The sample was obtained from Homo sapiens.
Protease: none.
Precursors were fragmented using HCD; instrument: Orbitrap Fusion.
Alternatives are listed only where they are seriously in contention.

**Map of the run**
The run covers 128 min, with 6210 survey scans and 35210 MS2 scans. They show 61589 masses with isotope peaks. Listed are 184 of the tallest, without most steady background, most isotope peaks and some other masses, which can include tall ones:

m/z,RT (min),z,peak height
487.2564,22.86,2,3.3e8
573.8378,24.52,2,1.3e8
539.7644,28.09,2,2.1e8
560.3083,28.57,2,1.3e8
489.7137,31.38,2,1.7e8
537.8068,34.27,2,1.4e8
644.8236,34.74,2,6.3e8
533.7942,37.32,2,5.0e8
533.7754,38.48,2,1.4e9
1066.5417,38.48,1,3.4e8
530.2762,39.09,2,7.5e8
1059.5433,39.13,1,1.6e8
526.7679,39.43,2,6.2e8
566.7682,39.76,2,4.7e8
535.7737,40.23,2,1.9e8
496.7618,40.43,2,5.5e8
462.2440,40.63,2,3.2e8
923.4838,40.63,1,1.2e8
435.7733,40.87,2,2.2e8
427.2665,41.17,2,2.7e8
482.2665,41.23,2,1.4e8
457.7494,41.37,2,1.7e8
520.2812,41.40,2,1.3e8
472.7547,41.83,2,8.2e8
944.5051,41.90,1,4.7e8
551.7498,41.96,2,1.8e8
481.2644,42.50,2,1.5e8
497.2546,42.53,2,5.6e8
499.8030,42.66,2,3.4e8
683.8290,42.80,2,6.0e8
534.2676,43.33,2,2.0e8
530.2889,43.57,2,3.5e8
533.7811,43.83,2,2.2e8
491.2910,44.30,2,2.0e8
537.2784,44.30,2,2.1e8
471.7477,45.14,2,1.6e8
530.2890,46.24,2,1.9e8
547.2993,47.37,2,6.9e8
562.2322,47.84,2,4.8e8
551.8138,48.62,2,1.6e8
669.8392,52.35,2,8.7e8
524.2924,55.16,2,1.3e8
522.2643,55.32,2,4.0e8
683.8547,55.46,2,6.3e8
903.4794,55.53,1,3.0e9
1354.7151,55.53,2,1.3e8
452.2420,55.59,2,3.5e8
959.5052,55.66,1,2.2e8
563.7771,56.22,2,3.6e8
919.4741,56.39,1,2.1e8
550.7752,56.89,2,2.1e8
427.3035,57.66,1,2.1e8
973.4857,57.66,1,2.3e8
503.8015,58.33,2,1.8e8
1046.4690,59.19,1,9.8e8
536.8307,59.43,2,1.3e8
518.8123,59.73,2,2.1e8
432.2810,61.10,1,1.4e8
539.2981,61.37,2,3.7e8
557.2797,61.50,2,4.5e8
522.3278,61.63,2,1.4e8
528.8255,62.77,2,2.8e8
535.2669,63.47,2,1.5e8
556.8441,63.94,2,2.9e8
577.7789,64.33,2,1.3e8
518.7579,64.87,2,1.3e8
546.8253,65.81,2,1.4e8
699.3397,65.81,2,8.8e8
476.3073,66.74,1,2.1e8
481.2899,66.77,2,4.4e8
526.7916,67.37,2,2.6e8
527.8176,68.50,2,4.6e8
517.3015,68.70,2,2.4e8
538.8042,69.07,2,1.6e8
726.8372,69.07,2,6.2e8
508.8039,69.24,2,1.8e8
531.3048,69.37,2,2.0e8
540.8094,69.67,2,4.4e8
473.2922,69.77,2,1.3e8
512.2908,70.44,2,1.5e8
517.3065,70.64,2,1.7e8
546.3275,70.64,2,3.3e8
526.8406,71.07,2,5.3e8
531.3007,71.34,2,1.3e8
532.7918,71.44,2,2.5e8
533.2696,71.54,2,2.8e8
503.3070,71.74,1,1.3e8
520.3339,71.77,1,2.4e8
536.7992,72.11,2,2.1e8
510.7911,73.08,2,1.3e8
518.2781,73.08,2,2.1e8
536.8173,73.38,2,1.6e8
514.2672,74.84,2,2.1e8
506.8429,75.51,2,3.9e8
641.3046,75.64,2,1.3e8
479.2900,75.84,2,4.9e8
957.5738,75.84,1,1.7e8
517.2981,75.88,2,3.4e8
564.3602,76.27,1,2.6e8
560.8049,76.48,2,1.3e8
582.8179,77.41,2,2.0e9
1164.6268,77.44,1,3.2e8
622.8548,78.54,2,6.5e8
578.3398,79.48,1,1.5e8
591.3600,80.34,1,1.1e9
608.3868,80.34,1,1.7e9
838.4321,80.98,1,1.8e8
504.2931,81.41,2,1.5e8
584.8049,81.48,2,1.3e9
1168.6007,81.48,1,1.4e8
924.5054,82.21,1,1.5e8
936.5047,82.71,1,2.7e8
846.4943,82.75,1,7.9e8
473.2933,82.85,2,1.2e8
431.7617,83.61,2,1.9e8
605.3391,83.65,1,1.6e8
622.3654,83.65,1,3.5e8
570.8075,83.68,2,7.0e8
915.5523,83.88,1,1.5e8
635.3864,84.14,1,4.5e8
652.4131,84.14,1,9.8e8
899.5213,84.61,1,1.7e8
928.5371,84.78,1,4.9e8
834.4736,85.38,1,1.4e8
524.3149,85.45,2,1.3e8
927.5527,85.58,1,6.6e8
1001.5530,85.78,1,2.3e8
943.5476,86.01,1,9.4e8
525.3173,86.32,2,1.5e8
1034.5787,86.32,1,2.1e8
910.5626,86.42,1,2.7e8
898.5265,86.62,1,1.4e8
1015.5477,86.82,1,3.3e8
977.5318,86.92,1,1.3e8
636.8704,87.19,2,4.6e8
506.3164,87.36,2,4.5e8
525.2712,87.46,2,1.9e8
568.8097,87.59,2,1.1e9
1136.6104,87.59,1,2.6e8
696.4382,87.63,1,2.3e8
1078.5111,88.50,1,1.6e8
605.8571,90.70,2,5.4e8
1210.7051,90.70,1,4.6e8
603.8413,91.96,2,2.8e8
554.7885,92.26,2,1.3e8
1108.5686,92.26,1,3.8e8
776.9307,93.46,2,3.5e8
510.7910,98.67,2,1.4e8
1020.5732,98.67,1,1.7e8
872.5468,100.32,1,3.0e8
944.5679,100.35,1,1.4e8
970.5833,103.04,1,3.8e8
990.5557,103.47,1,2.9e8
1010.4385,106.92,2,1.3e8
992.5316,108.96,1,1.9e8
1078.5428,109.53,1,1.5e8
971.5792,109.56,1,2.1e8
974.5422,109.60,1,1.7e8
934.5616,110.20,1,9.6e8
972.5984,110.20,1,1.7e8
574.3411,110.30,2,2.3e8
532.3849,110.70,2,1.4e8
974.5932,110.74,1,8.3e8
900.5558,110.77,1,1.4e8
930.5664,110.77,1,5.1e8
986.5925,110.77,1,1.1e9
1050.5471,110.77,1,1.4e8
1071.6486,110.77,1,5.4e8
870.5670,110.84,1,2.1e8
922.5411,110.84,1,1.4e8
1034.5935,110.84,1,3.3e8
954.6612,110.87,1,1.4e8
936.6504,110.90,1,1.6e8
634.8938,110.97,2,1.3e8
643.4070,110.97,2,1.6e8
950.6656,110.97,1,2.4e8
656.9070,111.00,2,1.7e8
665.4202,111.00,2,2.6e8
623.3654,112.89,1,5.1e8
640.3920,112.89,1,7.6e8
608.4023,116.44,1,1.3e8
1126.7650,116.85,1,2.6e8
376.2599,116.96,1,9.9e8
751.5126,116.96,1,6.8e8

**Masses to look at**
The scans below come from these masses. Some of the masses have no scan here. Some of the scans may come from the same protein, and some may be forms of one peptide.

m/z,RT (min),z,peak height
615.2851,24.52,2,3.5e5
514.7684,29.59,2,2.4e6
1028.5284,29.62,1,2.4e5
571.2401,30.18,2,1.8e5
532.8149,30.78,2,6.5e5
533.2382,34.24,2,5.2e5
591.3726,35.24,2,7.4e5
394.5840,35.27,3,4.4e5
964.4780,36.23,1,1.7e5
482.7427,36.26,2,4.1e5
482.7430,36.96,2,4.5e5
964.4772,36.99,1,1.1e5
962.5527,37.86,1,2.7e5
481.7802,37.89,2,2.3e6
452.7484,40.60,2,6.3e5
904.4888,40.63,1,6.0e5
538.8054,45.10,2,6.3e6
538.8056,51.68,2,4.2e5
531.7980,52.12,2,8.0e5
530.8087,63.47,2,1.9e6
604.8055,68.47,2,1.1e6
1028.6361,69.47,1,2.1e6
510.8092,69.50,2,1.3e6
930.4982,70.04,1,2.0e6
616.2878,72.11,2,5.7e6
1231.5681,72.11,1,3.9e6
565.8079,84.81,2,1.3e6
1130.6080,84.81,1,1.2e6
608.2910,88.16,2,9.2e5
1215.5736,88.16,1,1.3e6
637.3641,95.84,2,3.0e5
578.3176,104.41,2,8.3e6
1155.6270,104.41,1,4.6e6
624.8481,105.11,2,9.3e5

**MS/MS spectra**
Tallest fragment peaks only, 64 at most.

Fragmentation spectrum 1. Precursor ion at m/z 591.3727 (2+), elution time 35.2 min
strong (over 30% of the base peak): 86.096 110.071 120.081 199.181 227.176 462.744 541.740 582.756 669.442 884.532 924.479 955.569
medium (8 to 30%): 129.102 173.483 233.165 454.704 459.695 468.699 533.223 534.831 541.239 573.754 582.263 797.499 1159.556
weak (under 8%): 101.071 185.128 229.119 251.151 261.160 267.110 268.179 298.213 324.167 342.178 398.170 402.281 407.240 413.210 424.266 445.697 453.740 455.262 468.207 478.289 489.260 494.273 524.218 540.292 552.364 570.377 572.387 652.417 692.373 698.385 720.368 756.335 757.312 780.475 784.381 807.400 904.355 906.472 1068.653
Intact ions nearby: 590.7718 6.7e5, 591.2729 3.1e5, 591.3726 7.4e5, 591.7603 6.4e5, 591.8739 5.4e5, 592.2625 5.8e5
Annotation: imm L/I (86.096); imm Q (101.071); a2 (199.181); b2 (227.176); b3 (298.213); y3 (402.281); internal PGIR (424.266); y9 2+ (478.289); y10 2+ (534.831); internal PGIRK (552.364); y5 (572.387); y6-NH3 (652.417); y6 (669.442); y7 (797.499); y8 (884.532); y9 (955.569); y10 (1068.653)
Best match: ILASQPGIRKV 0.99

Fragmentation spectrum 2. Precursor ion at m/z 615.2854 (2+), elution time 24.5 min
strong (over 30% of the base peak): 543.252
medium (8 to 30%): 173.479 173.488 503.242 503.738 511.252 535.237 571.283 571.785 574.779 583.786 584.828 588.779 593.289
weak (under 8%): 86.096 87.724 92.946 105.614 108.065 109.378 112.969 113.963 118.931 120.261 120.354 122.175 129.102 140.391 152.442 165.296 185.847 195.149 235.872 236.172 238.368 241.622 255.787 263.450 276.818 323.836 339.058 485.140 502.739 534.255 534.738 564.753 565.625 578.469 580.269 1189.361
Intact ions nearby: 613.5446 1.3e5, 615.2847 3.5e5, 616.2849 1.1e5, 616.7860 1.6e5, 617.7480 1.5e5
Annotation: -
Best match: unidentified

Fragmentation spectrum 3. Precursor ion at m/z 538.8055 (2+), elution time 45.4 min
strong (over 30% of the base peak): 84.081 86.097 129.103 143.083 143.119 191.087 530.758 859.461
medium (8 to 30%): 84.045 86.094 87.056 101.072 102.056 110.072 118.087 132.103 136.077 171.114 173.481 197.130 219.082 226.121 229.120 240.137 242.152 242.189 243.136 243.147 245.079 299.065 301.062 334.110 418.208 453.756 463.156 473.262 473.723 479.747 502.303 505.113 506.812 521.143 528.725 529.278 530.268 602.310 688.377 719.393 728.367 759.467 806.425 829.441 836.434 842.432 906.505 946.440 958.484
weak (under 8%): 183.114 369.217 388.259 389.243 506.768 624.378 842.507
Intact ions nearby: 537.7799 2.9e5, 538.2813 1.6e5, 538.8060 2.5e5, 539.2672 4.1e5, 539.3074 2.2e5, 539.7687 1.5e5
Annotation: imm E-H2O (84.045); imm K-NH3 (84.081); imm L/I (86.097); imm E (102.056); y1 (132.103); a2 (143.119); b2 (171.114); y2-H2O (243.136); y3 (389.243); y7 2+ (453.756); b8 2+ (473.262); p-CH4SO 2+ (506.812); b6-CH4SO (624.378); b6 (688.377); y6 (759.467); y7-CH4SO (842.507); y7 (906.505)
Best match: GLM(ox)EKIKEL 0.99
Probable co-eluting peptide: SMDEINKQL, 2+, precursor 539.27. Ions: b2 (219.082); b3 (334.110); y3 (388.259); b4 (463.156); y4 (502.303); y7 (859.461); b8 (946.440)

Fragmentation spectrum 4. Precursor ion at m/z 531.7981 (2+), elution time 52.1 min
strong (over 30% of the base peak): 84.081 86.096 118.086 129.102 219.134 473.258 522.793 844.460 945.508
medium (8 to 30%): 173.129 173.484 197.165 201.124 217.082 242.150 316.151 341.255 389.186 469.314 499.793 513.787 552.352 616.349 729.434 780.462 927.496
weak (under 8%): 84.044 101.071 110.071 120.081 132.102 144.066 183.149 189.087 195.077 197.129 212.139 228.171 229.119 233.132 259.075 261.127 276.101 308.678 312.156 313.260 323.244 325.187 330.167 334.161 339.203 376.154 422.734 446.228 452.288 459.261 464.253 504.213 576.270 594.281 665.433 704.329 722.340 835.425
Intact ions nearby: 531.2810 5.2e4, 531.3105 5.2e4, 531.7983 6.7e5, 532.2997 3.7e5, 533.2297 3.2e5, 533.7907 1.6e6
Annotation: imm Q-NH3 (84.044); imm K-NH3 (84.081); imm L/I (86.096); imm Q (101.071); y1 (118.086); internal DT-CO (189.087); y2-H2O (201.124); internal DT (217.082); y2 (219.134); b2 (228.171); internal LD (229.119); internal M(ox)L-CO (233.132); internal LQ (242.150); internal M(ox)L (261.127); internal QM(ox) (276.101); b5 2+ (308.678); internal LDT-H2O (312.156); a3 (313.260); y3-H2O (316.151); b3-H2O (323.244); internal LDT (330.167); y3 (334.161); b3 (341.255); internal M(ox)LD (376.154); internal LQM(ox) (389.186); b7 2+ (422.734); b4-NH3 (452.288); b8-H2O 2+ (464.253); b4 (469.314); b8 2+ (473.258); internal QM(ox)LD (504.213); p-H2O 2+ (522.793); b5-CH4SO (552.352); y5-H2O (576.270); y5 (594.281); b5 (616.349); b6-CH4SO (665.433); y6-H2O (704.329); y6 (722.340); b6 (729.434); b7-CH4SO (780.462); y7 (835.425); b7 (844.460); b8-H2O (927.496); b8 (945.508)
Best match: KVLQM(ox)LDTV 0.99

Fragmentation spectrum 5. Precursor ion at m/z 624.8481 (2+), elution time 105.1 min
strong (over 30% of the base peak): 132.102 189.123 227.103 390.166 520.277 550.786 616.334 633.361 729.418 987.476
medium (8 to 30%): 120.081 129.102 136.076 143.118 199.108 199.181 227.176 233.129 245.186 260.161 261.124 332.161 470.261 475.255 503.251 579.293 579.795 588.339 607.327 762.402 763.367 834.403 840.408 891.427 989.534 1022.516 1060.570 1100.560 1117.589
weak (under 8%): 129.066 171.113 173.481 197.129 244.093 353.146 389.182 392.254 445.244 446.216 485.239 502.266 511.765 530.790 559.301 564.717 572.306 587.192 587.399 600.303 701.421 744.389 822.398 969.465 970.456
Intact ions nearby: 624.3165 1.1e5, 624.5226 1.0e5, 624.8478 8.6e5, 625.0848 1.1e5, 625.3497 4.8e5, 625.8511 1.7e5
Annotation: internal AG (129.066); y1 (132.102); imm Y (136.076); y2-H2O (171.113); y2 (189.123); internal PE-CO (199.108); a2 (199.181); internal PE (227.103); b2 (227.176); internal PY-CO (233.129); y3 (260.161); internal PY (261.124); internal PYA (332.161); internal PYAG (389.182); internal PEY (390.166); internal LPYA (445.244); internal LPEY (503.251); y5 (520.277); a5 (588.339); internal PEYLP (600.303); b5 (616.334); y6 (633.361); a6 (701.421); b6 (729.418); internal PEYLPY (763.367); b8 (989.534); y9 (1022.516); b9 (1060.570); b10 (1117.589)
Best match: LLPEYLPYAGI 0.99

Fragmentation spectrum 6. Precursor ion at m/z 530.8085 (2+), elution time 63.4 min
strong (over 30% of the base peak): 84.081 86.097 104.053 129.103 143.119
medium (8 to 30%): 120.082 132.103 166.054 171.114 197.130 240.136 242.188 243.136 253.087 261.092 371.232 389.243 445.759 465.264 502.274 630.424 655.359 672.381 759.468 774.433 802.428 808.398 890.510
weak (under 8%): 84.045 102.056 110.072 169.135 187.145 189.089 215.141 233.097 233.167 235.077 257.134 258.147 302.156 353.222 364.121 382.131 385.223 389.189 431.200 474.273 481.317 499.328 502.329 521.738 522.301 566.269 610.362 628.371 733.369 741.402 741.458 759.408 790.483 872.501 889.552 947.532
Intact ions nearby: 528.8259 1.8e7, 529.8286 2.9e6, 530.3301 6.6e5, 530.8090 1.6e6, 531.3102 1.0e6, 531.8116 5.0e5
Compared with scan 3, the neutral mass is about 15.99 Da lighter. Recurring here: scan 3's b2, y1, y3 and y6. Shifted by that mass, divided by the ion's charge: scan 3's b6 to 672.381, b8 2+ to 465.264, y7 to 890.510, y7 2+ to 445.759.
Annotation: imm E-H2O (84.045); imm K-NH3 (84.081); imm L/I (86.097); imm E (102.056); imm M (104.053); y1 (132.103); a2 (143.119); b2 (171.114); internal ME-CO (233.097); internal EK-H2O (240.136); internal KI (242.188); y2-H2O (243.136); internal EK (258.147); internal ME (261.092); b3 (302.156); y3-H2O (371.232); internal MEK (389.189); y3 (389.243); b4 (431.200); y7 2+ (445.759); b8 2+ (465.264); internal EKIK (499.328); internal LMEK (502.274); y4 (502.329); p-NH3 2+ (522.301); y5 (630.424); b6-NH3 (655.359); b6 (672.381); y6-H2O (741.458); y6 (759.468); y7-H2O (872.501); y7 (890.510)
Best match: GLMEKIKEL 0.99

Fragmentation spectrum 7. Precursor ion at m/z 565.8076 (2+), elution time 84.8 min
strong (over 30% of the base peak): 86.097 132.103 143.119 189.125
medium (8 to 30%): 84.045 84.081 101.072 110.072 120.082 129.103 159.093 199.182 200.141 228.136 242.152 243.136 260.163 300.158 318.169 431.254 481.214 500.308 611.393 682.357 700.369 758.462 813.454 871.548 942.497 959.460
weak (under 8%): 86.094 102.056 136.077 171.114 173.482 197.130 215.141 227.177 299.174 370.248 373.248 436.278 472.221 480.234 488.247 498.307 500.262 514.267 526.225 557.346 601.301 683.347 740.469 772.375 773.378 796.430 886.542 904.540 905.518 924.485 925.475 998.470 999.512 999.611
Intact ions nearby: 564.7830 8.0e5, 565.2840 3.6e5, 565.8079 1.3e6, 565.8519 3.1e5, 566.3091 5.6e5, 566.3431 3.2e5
Annotation: imm E-H2O (84.045); imm L/I (86.097); imm Q (101.072); imm E (102.056); y1 (132.103); y2-H2O (171.114); y2 (189.125); a2 (200.141); internal LE-CO (215.141); b2 (228.136); internal LE (243.136); b3 (299.174); y3-H2O (300.158); y3 (318.169); y4 (431.254); b5 (514.267); b6 (601.301); b7-H2O (682.357); b7-NH3 (683.347); b7 (700.369); b8-NH3 (796.430); b8 (813.454); b9-H2O (924.485); b9-NH3 (925.475); b9 (942.497); b10 (999.512)
Best match: NLASQSVLEGL 0.99
Probable co-eluting peptide: KLQQLFIQL, 2+, precursor 565.85. Ions: y2 (260.163); b3 (370.248); y3 (373.248); b4 (498.307); b5 (611.393); b6 (758.462); b7 (871.548); b8 (999.611)

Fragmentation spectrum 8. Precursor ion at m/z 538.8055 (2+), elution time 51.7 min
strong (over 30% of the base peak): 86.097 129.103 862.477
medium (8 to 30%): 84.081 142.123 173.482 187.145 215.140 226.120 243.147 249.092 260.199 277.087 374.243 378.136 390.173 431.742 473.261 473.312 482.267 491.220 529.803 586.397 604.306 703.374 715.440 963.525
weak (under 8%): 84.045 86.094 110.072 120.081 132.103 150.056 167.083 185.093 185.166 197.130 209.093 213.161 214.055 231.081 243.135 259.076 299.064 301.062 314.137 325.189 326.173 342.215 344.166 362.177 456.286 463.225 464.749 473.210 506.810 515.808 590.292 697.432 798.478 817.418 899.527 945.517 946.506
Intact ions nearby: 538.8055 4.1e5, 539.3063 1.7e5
Annotation: imm E-H2O (84.045); imm K-NH3 (84.081); imm L/I (86.097); y1 (132.103); internal IV-CO (185.166); a2 (187.145); b2-H2O (197.130); internal IV (213.161); b2 (215.140); internal TM(ox)-H2O (231.081); internal EI (243.135); internal NK (243.147); internal TM(ox) (249.092); internal M(ox)E-H2O (259.076); y2 (260.199); internal M(ox)E (277.087); internal VNK (342.215); b3-H2O (344.166); b3 (362.177); y3 (374.243); internal TM(ox)E (378.136); internal M(ox)EI (390.173); y7 2+ (431.742); y4-NH3 (456.286); a4 (463.225); b8-NH3 2+ (464.749); b4-H2O (473.210); b8 2+ (473.261); y4 (473.312); y8 2+ (482.267); b4 (491.220); p-CH4SO 2+ (506.810); p-H2O 2+ (529.803); y5 (586.397); b5 (604.306); y6-H2O (697.432); b6 (703.374); y6 (715.440); y7-CH4SO (798.478); b7 (817.418); y7 (862.477); y8-CH4SO (899.527); b8 (945.517); y8-NH3 (946.506); y8 (963.525)
Best match: ITM(ox)EIVNKL 0.99

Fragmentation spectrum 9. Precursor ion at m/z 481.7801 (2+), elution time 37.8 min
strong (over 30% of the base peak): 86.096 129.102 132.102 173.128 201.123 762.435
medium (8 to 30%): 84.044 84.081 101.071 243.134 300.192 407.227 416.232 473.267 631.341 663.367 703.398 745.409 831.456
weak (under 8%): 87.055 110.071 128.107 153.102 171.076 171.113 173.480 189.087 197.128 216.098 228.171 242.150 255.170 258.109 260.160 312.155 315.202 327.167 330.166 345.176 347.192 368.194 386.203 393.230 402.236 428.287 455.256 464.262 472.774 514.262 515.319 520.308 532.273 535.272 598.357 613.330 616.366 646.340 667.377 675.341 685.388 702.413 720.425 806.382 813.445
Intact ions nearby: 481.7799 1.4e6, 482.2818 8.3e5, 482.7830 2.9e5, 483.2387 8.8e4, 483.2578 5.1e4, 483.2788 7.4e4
Annotation: imm Q-NH3 (84.044); imm K-NH3 (84.081); imm L/I (86.096); imm Q (101.071); y1 (132.102); internal ST-H2O (171.076); a2 (173.128); internal ST (189.087); b2 (201.123); internal SQ (216.098); internal VK (228.171); y2-H2O (242.150); y2-NH3 (243.134); y2 (260.160); b3 (300.192); internal VKS (315.202); y3-NH3 (330.166); y3 (347.192); b8-H2O 2+ (407.227); b8 2+ (416.232); b4 (428.287); p-H2O 2+ (472.774); p-NH3 2+ (473.267); b5 (515.319); y5 (535.272); b6-H2O (598.357); b6 (616.366); y6-NH3 (646.340); y6 (663.367); b7-H2O (685.388); b7 (703.398); y7-NH3 (745.409); y7 (762.435); b8-H2O (813.445); b8 (831.456)
Best match: SLVKSTSQL 0.99

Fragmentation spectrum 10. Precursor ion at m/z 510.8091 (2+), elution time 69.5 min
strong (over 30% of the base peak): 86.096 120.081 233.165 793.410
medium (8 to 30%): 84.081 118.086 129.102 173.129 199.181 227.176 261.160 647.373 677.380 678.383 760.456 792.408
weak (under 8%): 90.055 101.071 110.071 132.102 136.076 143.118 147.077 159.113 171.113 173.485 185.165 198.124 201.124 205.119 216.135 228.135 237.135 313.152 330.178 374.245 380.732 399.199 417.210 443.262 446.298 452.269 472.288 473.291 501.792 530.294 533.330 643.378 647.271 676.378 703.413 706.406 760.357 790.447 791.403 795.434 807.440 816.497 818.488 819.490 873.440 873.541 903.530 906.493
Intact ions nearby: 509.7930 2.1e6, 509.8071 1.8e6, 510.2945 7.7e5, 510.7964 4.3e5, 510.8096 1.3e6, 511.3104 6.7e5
Annotation: imm K-NH3 (84.081); imm L/I (86.096); y1 (118.086); imm F (120.081); internal SL-CO (173.129); internal SK-H2O (198.124); internal LI-CO (199.181); internal SL (201.124); internal SK (216.135); internal LI (227.176); internal IN (228.135); a2 (233.165); b2 (261.160); internal NSK (330.178); b3 (374.245); y7 2+ (380.732); internal NSKS (417.210); b8-H2O 2+ (443.262); y4 (446.298); b8 2+ (452.269); y5 (533.330); y6 (647.373); b6 (703.413); y7 (760.456); b7 (790.447); y8 (873.541); b8 (903.530)
Best match: FLINSKSLV 0.99

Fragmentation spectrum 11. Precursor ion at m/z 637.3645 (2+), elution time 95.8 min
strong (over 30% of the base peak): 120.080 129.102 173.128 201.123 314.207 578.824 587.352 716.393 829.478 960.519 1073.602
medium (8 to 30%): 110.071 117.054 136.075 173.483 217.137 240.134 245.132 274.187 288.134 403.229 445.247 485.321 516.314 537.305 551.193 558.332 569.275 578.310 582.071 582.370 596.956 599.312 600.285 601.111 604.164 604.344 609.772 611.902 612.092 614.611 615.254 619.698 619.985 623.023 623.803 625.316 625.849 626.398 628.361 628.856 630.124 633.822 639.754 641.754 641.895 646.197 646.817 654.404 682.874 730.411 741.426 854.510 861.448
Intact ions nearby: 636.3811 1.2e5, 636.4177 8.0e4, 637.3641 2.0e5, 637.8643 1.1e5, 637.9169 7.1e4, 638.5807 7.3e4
Annotation: a2 (173.128); b2 (201.123); internal IM-CO (217.137); internal IM (245.132); y2 (274.187); b3 (314.207); y3 (403.229); b4 (445.247); y4 (516.314); y9 2+ (537.305); b5 (558.332); b10 2+ (578.824); y5 (587.352); p-H2O 2+ (628.361); p-NH3 2+ (628.856); y6 (716.393); y7 (829.478); y8 (960.519); y9 (1073.602)
Best match: SIIMLEALERV 0.99

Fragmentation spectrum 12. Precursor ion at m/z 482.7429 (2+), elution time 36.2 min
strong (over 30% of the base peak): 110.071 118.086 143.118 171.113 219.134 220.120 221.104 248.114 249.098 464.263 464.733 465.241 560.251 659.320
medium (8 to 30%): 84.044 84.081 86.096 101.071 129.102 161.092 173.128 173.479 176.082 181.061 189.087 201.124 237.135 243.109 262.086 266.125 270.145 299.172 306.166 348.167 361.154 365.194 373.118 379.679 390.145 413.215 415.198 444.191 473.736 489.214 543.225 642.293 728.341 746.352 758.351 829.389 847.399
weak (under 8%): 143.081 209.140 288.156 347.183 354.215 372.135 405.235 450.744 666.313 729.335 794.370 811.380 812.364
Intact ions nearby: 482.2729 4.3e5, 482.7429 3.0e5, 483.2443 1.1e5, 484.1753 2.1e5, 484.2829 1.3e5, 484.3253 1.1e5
Annotation: imm Q-NH3 (84.044); imm Q (101.071); y1 (118.086); a2 (143.118); b2 (171.113); y2-H2O (201.124); y2 (219.134); y3-H2O (288.156); b3 (299.172); y3 (306.166); internal NM(ox)V (361.154); internal QNM(ox) (390.145); y4 (405.235); b4 (413.215); p-CH4SO 2+ (450.744); p-H2O 2+ (473.736); internal VQNM(ox) (489.214); b5-NH3 (543.225); b5 (560.251); b6-NH3 (642.293); b6 (659.320); y6 (666.313); b7-H2O (728.341); b7 (746.352); y7 (794.370); b8-H2O (829.389); b8 (847.399)
Best match: AVQNM(ox)VSTV 0.99

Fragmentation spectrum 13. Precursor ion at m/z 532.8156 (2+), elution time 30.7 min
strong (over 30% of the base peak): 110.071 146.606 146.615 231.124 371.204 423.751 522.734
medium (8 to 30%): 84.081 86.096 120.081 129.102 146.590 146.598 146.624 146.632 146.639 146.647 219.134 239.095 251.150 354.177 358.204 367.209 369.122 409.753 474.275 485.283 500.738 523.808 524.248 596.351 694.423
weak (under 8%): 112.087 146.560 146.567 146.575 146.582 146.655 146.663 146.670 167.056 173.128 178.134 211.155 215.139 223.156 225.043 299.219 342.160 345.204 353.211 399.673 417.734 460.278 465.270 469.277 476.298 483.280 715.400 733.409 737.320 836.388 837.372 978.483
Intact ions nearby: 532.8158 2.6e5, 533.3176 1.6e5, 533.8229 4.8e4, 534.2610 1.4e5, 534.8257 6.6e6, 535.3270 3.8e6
Annotation: imm K-NH3 (84.081); imm L/I (86.096); imm H (110.071); imm R-NH3 (112.087); y2 (219.134); b3-NH3 (354.177); b6-H2O 2+ (358.204); b6 2+ (367.209); b3 (371.204); b7 2+ (423.751); b8-H2O 2+ (465.270); y4 (469.277); b8 2+ (474.275); internal PKHL (476.298); p-H2O 2+ (523.808); b5 (596.351); y6 (694.423); b6-H2O (715.400); b6 (733.409)
Best match: RVDPKHLTV 0.98

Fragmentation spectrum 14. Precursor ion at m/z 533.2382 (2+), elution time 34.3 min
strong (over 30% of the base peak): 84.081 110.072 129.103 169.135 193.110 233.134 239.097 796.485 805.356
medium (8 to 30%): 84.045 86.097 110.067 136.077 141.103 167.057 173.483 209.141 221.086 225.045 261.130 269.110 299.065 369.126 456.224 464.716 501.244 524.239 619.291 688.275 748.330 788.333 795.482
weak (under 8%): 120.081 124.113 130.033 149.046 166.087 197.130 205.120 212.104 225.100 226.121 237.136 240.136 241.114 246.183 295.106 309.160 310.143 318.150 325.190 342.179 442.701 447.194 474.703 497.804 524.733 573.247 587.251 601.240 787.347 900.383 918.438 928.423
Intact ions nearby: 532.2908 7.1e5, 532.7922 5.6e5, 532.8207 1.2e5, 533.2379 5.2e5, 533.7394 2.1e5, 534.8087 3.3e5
Annotation: imm E-H2O (84.045); imm L/I (86.097); imm H (110.072); imm Y (136.077); b2-CH4SO (197.130); y2 (205.120); internal HS (225.100); a2 (233.134); b2 (261.130); y5 2+ (310.143); b3 (318.150); y3 (342.179); b4 (447.194); y4 (456.224); b8 2+ (474.703); p-CH4SO 2+ (501.244); p-H2O 2+ (524.239); p-NH3 2+ (524.733); y5 (619.291); y6 (748.330); y7-H2O (787.347); y7-NH3 (788.333); y7 (805.356); y8 (918.438)
Best match: M(ox)LGEYNHSV 0.99

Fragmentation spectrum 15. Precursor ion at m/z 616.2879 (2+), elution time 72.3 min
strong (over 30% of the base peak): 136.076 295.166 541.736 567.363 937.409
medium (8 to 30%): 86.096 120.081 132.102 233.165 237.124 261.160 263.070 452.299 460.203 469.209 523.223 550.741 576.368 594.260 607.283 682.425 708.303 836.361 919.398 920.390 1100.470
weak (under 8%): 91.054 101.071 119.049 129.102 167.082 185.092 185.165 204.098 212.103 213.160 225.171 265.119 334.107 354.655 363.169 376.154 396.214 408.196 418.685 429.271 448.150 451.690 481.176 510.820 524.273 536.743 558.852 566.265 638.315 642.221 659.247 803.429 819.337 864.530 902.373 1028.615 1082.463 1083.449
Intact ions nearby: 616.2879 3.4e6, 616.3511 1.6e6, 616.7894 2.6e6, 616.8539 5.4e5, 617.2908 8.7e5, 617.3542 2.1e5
Annotation: imm L/I (86.096); imm Q (101.071); imm F (120.081); y1 (132.102); imm Y (136.076); a2 (233.165); internal TY-CO (237.124); b2 (261.160); internal M(ox)D (263.070); internal TY (265.119); y2 (295.166); internal M(ox)DA (334.107); internal IM(ox)D (376.154); y3 (396.214); b3 (408.196); internal M(ox)DAN (448.150); b4 (523.223); y4 (524.273); a5 (566.265); b5 (594.260); p-H2O 2+ (607.283); y5 (638.315); b6 (708.303); b7-NH3 (819.337); b7 (836.361); b8-H2O (919.398); b8-NH3 (920.390); b8 (937.409); b9-H2O (1082.463); b9-NH3 (1083.449); b9 (1100.470)
Best match: FIM(ox)DANQTYL 0.99

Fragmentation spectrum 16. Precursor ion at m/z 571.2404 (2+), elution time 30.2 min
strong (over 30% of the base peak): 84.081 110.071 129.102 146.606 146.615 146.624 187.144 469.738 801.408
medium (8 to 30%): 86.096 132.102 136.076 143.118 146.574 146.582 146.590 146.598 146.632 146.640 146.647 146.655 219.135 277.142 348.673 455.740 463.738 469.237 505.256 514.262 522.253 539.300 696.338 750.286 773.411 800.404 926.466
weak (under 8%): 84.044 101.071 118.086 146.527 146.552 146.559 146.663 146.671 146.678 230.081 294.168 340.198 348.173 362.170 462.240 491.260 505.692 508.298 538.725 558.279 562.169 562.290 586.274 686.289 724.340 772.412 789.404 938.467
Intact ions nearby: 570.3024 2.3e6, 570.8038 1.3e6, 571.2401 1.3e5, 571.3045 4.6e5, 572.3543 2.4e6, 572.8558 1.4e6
Annotation: -
Best match: not identified

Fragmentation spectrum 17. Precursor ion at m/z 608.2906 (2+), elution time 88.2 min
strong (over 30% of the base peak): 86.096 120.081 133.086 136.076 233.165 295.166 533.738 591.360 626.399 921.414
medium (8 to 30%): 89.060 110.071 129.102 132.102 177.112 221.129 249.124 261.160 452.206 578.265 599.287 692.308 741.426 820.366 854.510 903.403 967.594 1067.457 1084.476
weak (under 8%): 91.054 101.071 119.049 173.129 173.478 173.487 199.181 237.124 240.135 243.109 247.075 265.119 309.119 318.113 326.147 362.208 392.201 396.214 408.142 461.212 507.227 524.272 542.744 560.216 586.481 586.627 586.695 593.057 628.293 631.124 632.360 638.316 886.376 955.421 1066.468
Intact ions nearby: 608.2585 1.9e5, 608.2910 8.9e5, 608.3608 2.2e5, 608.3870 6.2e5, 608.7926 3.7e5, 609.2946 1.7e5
Compared with scan 15, this peptide measures about 15.99 Da lighter. The peaks in common include that scan's b2, y1, y2, y3, y4 and y5. Shifted by that mass: that scan's b3 to 392.201, b4 to 507.227, b5 to 578.265, b6 to 692.308, b7 to 820.366.
Annotation: imm L/I (86.096); imm Q (101.071); imm F (120.081); y1 (132.102); imm Y (136.076); a2 (233.165); internal TY-CO (237.124); internal NQ (243.109); internal MD (247.075); b2 (261.160); internal TY (265.119); y2 (295.166); internal MDA (318.113); b3 (392.201); y3 (396.214); b4 (507.227); y4 (524.272); b5 (578.265); p-H2O 2+ (599.287); y5 (638.316); b6 (692.308); b7 (820.366); b8-H2O (903.403); b8 (921.414); y8 (955.421); b9-H2O (1066.468); b9-NH3 (1067.457); b9 (1084.476)
Best match: FIMDANQTYL 0.99

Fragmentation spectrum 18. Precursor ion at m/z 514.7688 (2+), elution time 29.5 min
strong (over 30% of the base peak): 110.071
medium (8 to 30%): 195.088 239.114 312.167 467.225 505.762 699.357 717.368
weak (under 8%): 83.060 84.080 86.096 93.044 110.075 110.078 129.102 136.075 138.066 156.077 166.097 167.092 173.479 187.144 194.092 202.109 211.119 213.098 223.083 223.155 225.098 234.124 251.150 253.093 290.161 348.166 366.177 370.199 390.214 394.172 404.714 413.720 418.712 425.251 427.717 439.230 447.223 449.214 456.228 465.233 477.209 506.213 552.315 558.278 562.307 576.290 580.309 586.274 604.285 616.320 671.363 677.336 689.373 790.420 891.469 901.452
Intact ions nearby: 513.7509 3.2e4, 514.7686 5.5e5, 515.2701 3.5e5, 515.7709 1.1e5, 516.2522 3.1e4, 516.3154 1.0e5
Annotation: imm L/I (86.096); imm H (110.071); internal HG-CO (167.092); internal HG (195.088); a2 (211.119); internal HL-CO (223.155); internal DH-CO (225.098); b2 (239.114); internal HL (251.150); internal DH (253.093); y3 (312.167); internal LDH (366.177); b7-H2O 2+ (418.712); y4 (425.251); b7 2+ (427.717); a4 (439.230); b8-H2O 2+ (447.223); b4-H2O (449.214); b8 2+ (456.228); b4 (467.225); p-H2O 2+ (505.762); y5 (562.307); a5 (576.290); b5-H2O (586.274); b5 (604.285); y6 (677.336); a6 (689.373); b6-H2O (699.357); b6 (717.368); y7 (790.420); y8 (891.469)
Best match: HTLDHLHGV 0.99

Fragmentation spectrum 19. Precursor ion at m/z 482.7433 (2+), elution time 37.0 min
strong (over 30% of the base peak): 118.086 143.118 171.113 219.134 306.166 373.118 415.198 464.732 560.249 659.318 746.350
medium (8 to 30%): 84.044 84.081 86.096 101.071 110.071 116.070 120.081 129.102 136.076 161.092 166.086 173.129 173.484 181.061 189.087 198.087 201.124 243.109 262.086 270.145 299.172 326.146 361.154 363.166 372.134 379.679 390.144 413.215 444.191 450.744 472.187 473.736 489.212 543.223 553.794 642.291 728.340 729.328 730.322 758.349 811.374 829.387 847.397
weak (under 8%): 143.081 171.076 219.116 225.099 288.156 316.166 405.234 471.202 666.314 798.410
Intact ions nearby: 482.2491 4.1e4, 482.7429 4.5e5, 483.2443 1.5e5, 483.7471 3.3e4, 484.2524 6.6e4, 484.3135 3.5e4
Same precursor as scan 12. The peaks in common include that scan's b6, b7, b8, y1, y2, y3, y4 and y6.
Annotation: imm Q-NH3 (84.044); imm Q (101.071); y1 (118.086); a2 (143.118); internal ST-CO (161.092); internal ST-H2O (171.076); b2 (171.113); internal ST (189.087); y2-H2O (201.124); y2 (219.134); internal QN (243.109); internal NM(ox) (262.086); y3-H2O (288.156); b3 (299.172); y3 (306.166); internal NM(ox)V (361.154); internal QNM(ox) (390.144); y4 (405.234); b4 (413.215); p-CH4SO 2+ (450.744); p-H2O 2+ (473.736); internal VQNM(ox) (489.212); b5-NH3 (543.223); b5 (560.249); b6-NH3 (642.291); b6 (659.318); y6 (666.314); b7-H2O (728.340); b7-NH3 (729.328); b7 (746.350); b8-H2O (829.387); b8 (847.397)
Best match: AVQNM(ox)VSTV 0.99

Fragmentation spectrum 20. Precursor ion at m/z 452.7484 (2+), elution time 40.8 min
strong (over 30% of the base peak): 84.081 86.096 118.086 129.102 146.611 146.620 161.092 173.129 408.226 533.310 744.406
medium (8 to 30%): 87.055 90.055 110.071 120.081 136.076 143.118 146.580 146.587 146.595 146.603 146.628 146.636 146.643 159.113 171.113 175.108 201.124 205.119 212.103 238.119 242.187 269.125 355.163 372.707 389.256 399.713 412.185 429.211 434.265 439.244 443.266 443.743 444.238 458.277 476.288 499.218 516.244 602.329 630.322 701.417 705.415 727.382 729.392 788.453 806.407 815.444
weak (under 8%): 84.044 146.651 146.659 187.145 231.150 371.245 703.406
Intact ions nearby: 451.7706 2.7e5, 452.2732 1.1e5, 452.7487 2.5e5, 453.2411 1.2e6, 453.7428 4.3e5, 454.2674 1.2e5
Annotation: imm K-NH3 (84.081); imm L/I (86.096); imm N (87.055); y1 (90.055); imm F (120.081); y2 (161.092); b2 (242.187); internal GPN (269.125); y4-NH3 (355.163); b3-H2O (371.245); b7 2+ (372.707); b3 (389.256); b8-NH3 2+ (399.713); b8 2+ (408.226); y5-NH3 (412.185); y5 (429.211); p-H2O 2+ (443.743); p-NH3 2+ (444.238); b4-H2O (458.277); b4 (476.288); y6-NH3 (499.218); y6 (516.244); b5 (533.310); b7-NH3 (727.382); b7 (744.406); b8 (815.444)
Best match: KLFSGPNAA 0.99

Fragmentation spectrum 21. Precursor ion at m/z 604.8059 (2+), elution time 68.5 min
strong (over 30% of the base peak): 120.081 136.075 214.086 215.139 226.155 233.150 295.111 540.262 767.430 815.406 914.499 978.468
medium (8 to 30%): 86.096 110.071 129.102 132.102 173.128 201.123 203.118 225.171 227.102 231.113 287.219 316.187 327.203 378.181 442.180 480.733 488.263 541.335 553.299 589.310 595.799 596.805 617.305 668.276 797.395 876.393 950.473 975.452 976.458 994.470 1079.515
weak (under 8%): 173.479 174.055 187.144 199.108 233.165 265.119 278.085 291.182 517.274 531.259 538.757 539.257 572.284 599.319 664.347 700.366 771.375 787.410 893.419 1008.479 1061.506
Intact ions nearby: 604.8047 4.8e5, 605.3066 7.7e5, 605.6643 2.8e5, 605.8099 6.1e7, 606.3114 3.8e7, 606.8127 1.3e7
Annotation: imm F (120.081); y2 (215.139); b2-CH4SO (231.113); b2 (295.111); y3 (316.187); internal PKT (327.203); b3-CH4SO (378.181); b3 (442.180); y5 (541.335); internal PEPKT (553.299); p-H2O 2+ (595.799); b5 (668.276); y7 (767.430); b7-NH3 (876.393); b7 (893.419); y8 (914.499); b8-H2O (976.458); b8 (994.470)
Best match: FM(ox)FPEPKTPV 0.99

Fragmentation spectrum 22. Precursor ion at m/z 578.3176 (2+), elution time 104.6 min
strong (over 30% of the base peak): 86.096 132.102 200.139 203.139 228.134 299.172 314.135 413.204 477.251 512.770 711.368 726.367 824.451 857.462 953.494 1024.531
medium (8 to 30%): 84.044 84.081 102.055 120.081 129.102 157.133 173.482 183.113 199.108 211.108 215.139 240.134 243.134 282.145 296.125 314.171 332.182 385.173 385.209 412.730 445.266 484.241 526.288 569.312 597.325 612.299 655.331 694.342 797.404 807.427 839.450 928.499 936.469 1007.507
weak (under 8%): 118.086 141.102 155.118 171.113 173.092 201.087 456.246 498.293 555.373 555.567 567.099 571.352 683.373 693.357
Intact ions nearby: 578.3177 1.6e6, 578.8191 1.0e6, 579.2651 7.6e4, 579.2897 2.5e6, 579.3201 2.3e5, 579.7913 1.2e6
Annotation: imm E-H2O (84.044); imm L/I (86.096); imm E (102.055); y1 (132.102); internal PT-CO (171.113); internal EA-CO (173.092); internal PT (199.108); a2 (200.139); internal EA (201.087); y2 (203.139); b2-NH3 (211.108); internal LE-CO (215.139); b2 (228.134); internal LE (243.134); b3-NH3 (282.145); internal PTD-H2O (296.125); b3 (299.172); internal PTD (314.135); y3-H2O (314.171); y3 (332.182); internal APTD (385.173); internal PTDV (413.204); y4 (445.266); internal PTDVL (526.288); p-H2O 2+ (569.312); b6 (612.299); internal PTDVLE (655.331); a7 (683.373); b7-H2O (693.357); b7-NH3 (694.342); b7 (711.368); b8-NH3 (807.427); b8 (824.451); y8-H2O (839.450); y8 (857.462); y9 (928.499); b9-NH3 (936.469); b9 (953.494); b10-NH3 (1007.507); b10 (1024.531)
Best match: NLAPTDVLEAL 0.99

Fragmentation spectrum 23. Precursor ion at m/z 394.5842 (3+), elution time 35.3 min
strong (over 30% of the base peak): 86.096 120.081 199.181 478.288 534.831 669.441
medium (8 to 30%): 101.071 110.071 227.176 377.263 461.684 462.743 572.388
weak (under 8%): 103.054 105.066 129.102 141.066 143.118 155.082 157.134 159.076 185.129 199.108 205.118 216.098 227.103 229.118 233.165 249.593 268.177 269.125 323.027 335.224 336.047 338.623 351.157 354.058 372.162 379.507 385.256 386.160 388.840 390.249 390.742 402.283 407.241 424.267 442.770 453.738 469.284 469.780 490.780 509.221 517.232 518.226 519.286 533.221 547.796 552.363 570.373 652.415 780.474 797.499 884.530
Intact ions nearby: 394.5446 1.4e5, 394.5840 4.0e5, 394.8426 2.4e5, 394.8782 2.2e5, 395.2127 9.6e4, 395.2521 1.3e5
The same neutral mass as scan 1, at another charge and at about the same time. Recurring here: that scan's b2, y3, y5, y6, y7, y8, y9 2+ and y10 2+.
Annotation: imm L/I (86.096); imm Q (101.071); internal AS-H2O (141.066); internal PG (155.082); internal LA-CO (157.134); internal AS (159.076); internal LA (185.129); a2 (199.181); internal SQ (216.098); b2 (227.176); y6 2+ (335.224); y3-NH3 (385.256); y7-NH3 2+ (390.742); y3 (402.283); internal PGIR (424.267); y8 2+ (442.770); y9-H2O 2+ (469.284); y9-NH3 2+ (469.780); y9 2+ (478.288); y10 2+ (534.831); internal PGIRK (552.363); y5 (572.388); y6-NH3 (652.415); y6 (669.441); y7 (797.499); y8 (884.530)
Best match: ILASQPGIRKV 0.99

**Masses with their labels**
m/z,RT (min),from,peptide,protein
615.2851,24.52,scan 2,unlabelled,-
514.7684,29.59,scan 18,HTLDHLHGV,TTC17
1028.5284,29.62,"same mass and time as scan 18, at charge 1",HTLDHLHGV,TTC17
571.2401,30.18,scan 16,unlabelled,-
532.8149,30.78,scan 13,RVDPKHLTV,KIDINS220
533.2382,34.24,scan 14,M(ox)LGEYNHSV,TTC17
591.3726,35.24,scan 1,ILASQPGIRKV,ALDH16A1
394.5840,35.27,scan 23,ILASQPGIRKV,ALDH16A1
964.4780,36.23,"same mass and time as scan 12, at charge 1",AVQNM(ox)VSTV,STRBP
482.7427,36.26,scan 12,AVQNM(ox)VSTV,STRBP
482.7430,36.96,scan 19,AVQNM(ox)VSTV,STRBP
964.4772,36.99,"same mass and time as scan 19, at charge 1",AVQNM(ox)VSTV,STRBP
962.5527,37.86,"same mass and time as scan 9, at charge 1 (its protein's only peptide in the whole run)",SLVKSTSQL,ATP5MC2 (rests on one peptide)
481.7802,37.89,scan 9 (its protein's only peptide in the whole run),SLVKSTSQL,ATP5MC2 (rests on one peptide)
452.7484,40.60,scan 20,KLFSGPNAA,STRBP
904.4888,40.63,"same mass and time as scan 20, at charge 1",KLFSGPNAA,STRBP
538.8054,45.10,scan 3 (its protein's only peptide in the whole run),GLM(ox)EKIKEL,CPT1C (rests on one peptide)
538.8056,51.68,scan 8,ITM(ox)EIVNKL,MDN1
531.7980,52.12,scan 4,KVLQM(ox)LDTV,KIDINS220
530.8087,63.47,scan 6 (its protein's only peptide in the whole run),GLMEKIKEL,CPT1C (rests on one peptide)
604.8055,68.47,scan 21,FM(ox)FPEPKTPV,MELK
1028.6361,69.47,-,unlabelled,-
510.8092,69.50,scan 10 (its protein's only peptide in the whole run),FLINSKSLV,DONSON (rests on one peptide)
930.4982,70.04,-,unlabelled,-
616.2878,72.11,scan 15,FIM(ox)DANQTYL,FAF2
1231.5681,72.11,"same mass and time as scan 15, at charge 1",FIM(ox)DANQTYL,FAF2
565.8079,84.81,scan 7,NLASQSVLEGL,MDN1
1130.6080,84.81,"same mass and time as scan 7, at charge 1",NLASQSVLEGL,MDN1
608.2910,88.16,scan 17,FIMDANQTYL,FAF2
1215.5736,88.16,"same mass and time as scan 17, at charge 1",FIMDANQTYL,FAF2
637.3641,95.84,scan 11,SIIMLEALERV,SNRPGP15 (or a close relative)
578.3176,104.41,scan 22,NLAPTDVLEAL,MDN1
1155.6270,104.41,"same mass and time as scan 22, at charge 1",NLAPTDVLEAL,MDN1
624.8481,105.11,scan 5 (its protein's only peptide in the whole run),LLPEYLPYAGI,AMBRA1 (rests on one peptide)

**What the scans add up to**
- Scans 4 and 13: 2 peptides of Kinase D-interacting substrate of 220 kDa (KIDINS220, Q9ULH0). These scans cover residues 681-689 and 783-791 of its 1771 residues.
- Scans 7, 8 and 22: 3 peptides of Midasin (MDN1, Q9NU22). These scans cover residues 1154-1164, 1826-1836 and 2166-2174 of its 5596 residues.
- Scans 12, 19 and 20: 2 peptides of Spermatid perinuclear RNA-binding protein (STRBP, Q96SI9). These scans cover residues 30-38 and 573-581 of its 672 residues.
- Scans 14 and 18: 2 peptides of Tetratricopeptide repeat protein 17 (TTC17, Q96AE7). These scans cover residues 307-315 and 958-966 of its 1141 residues.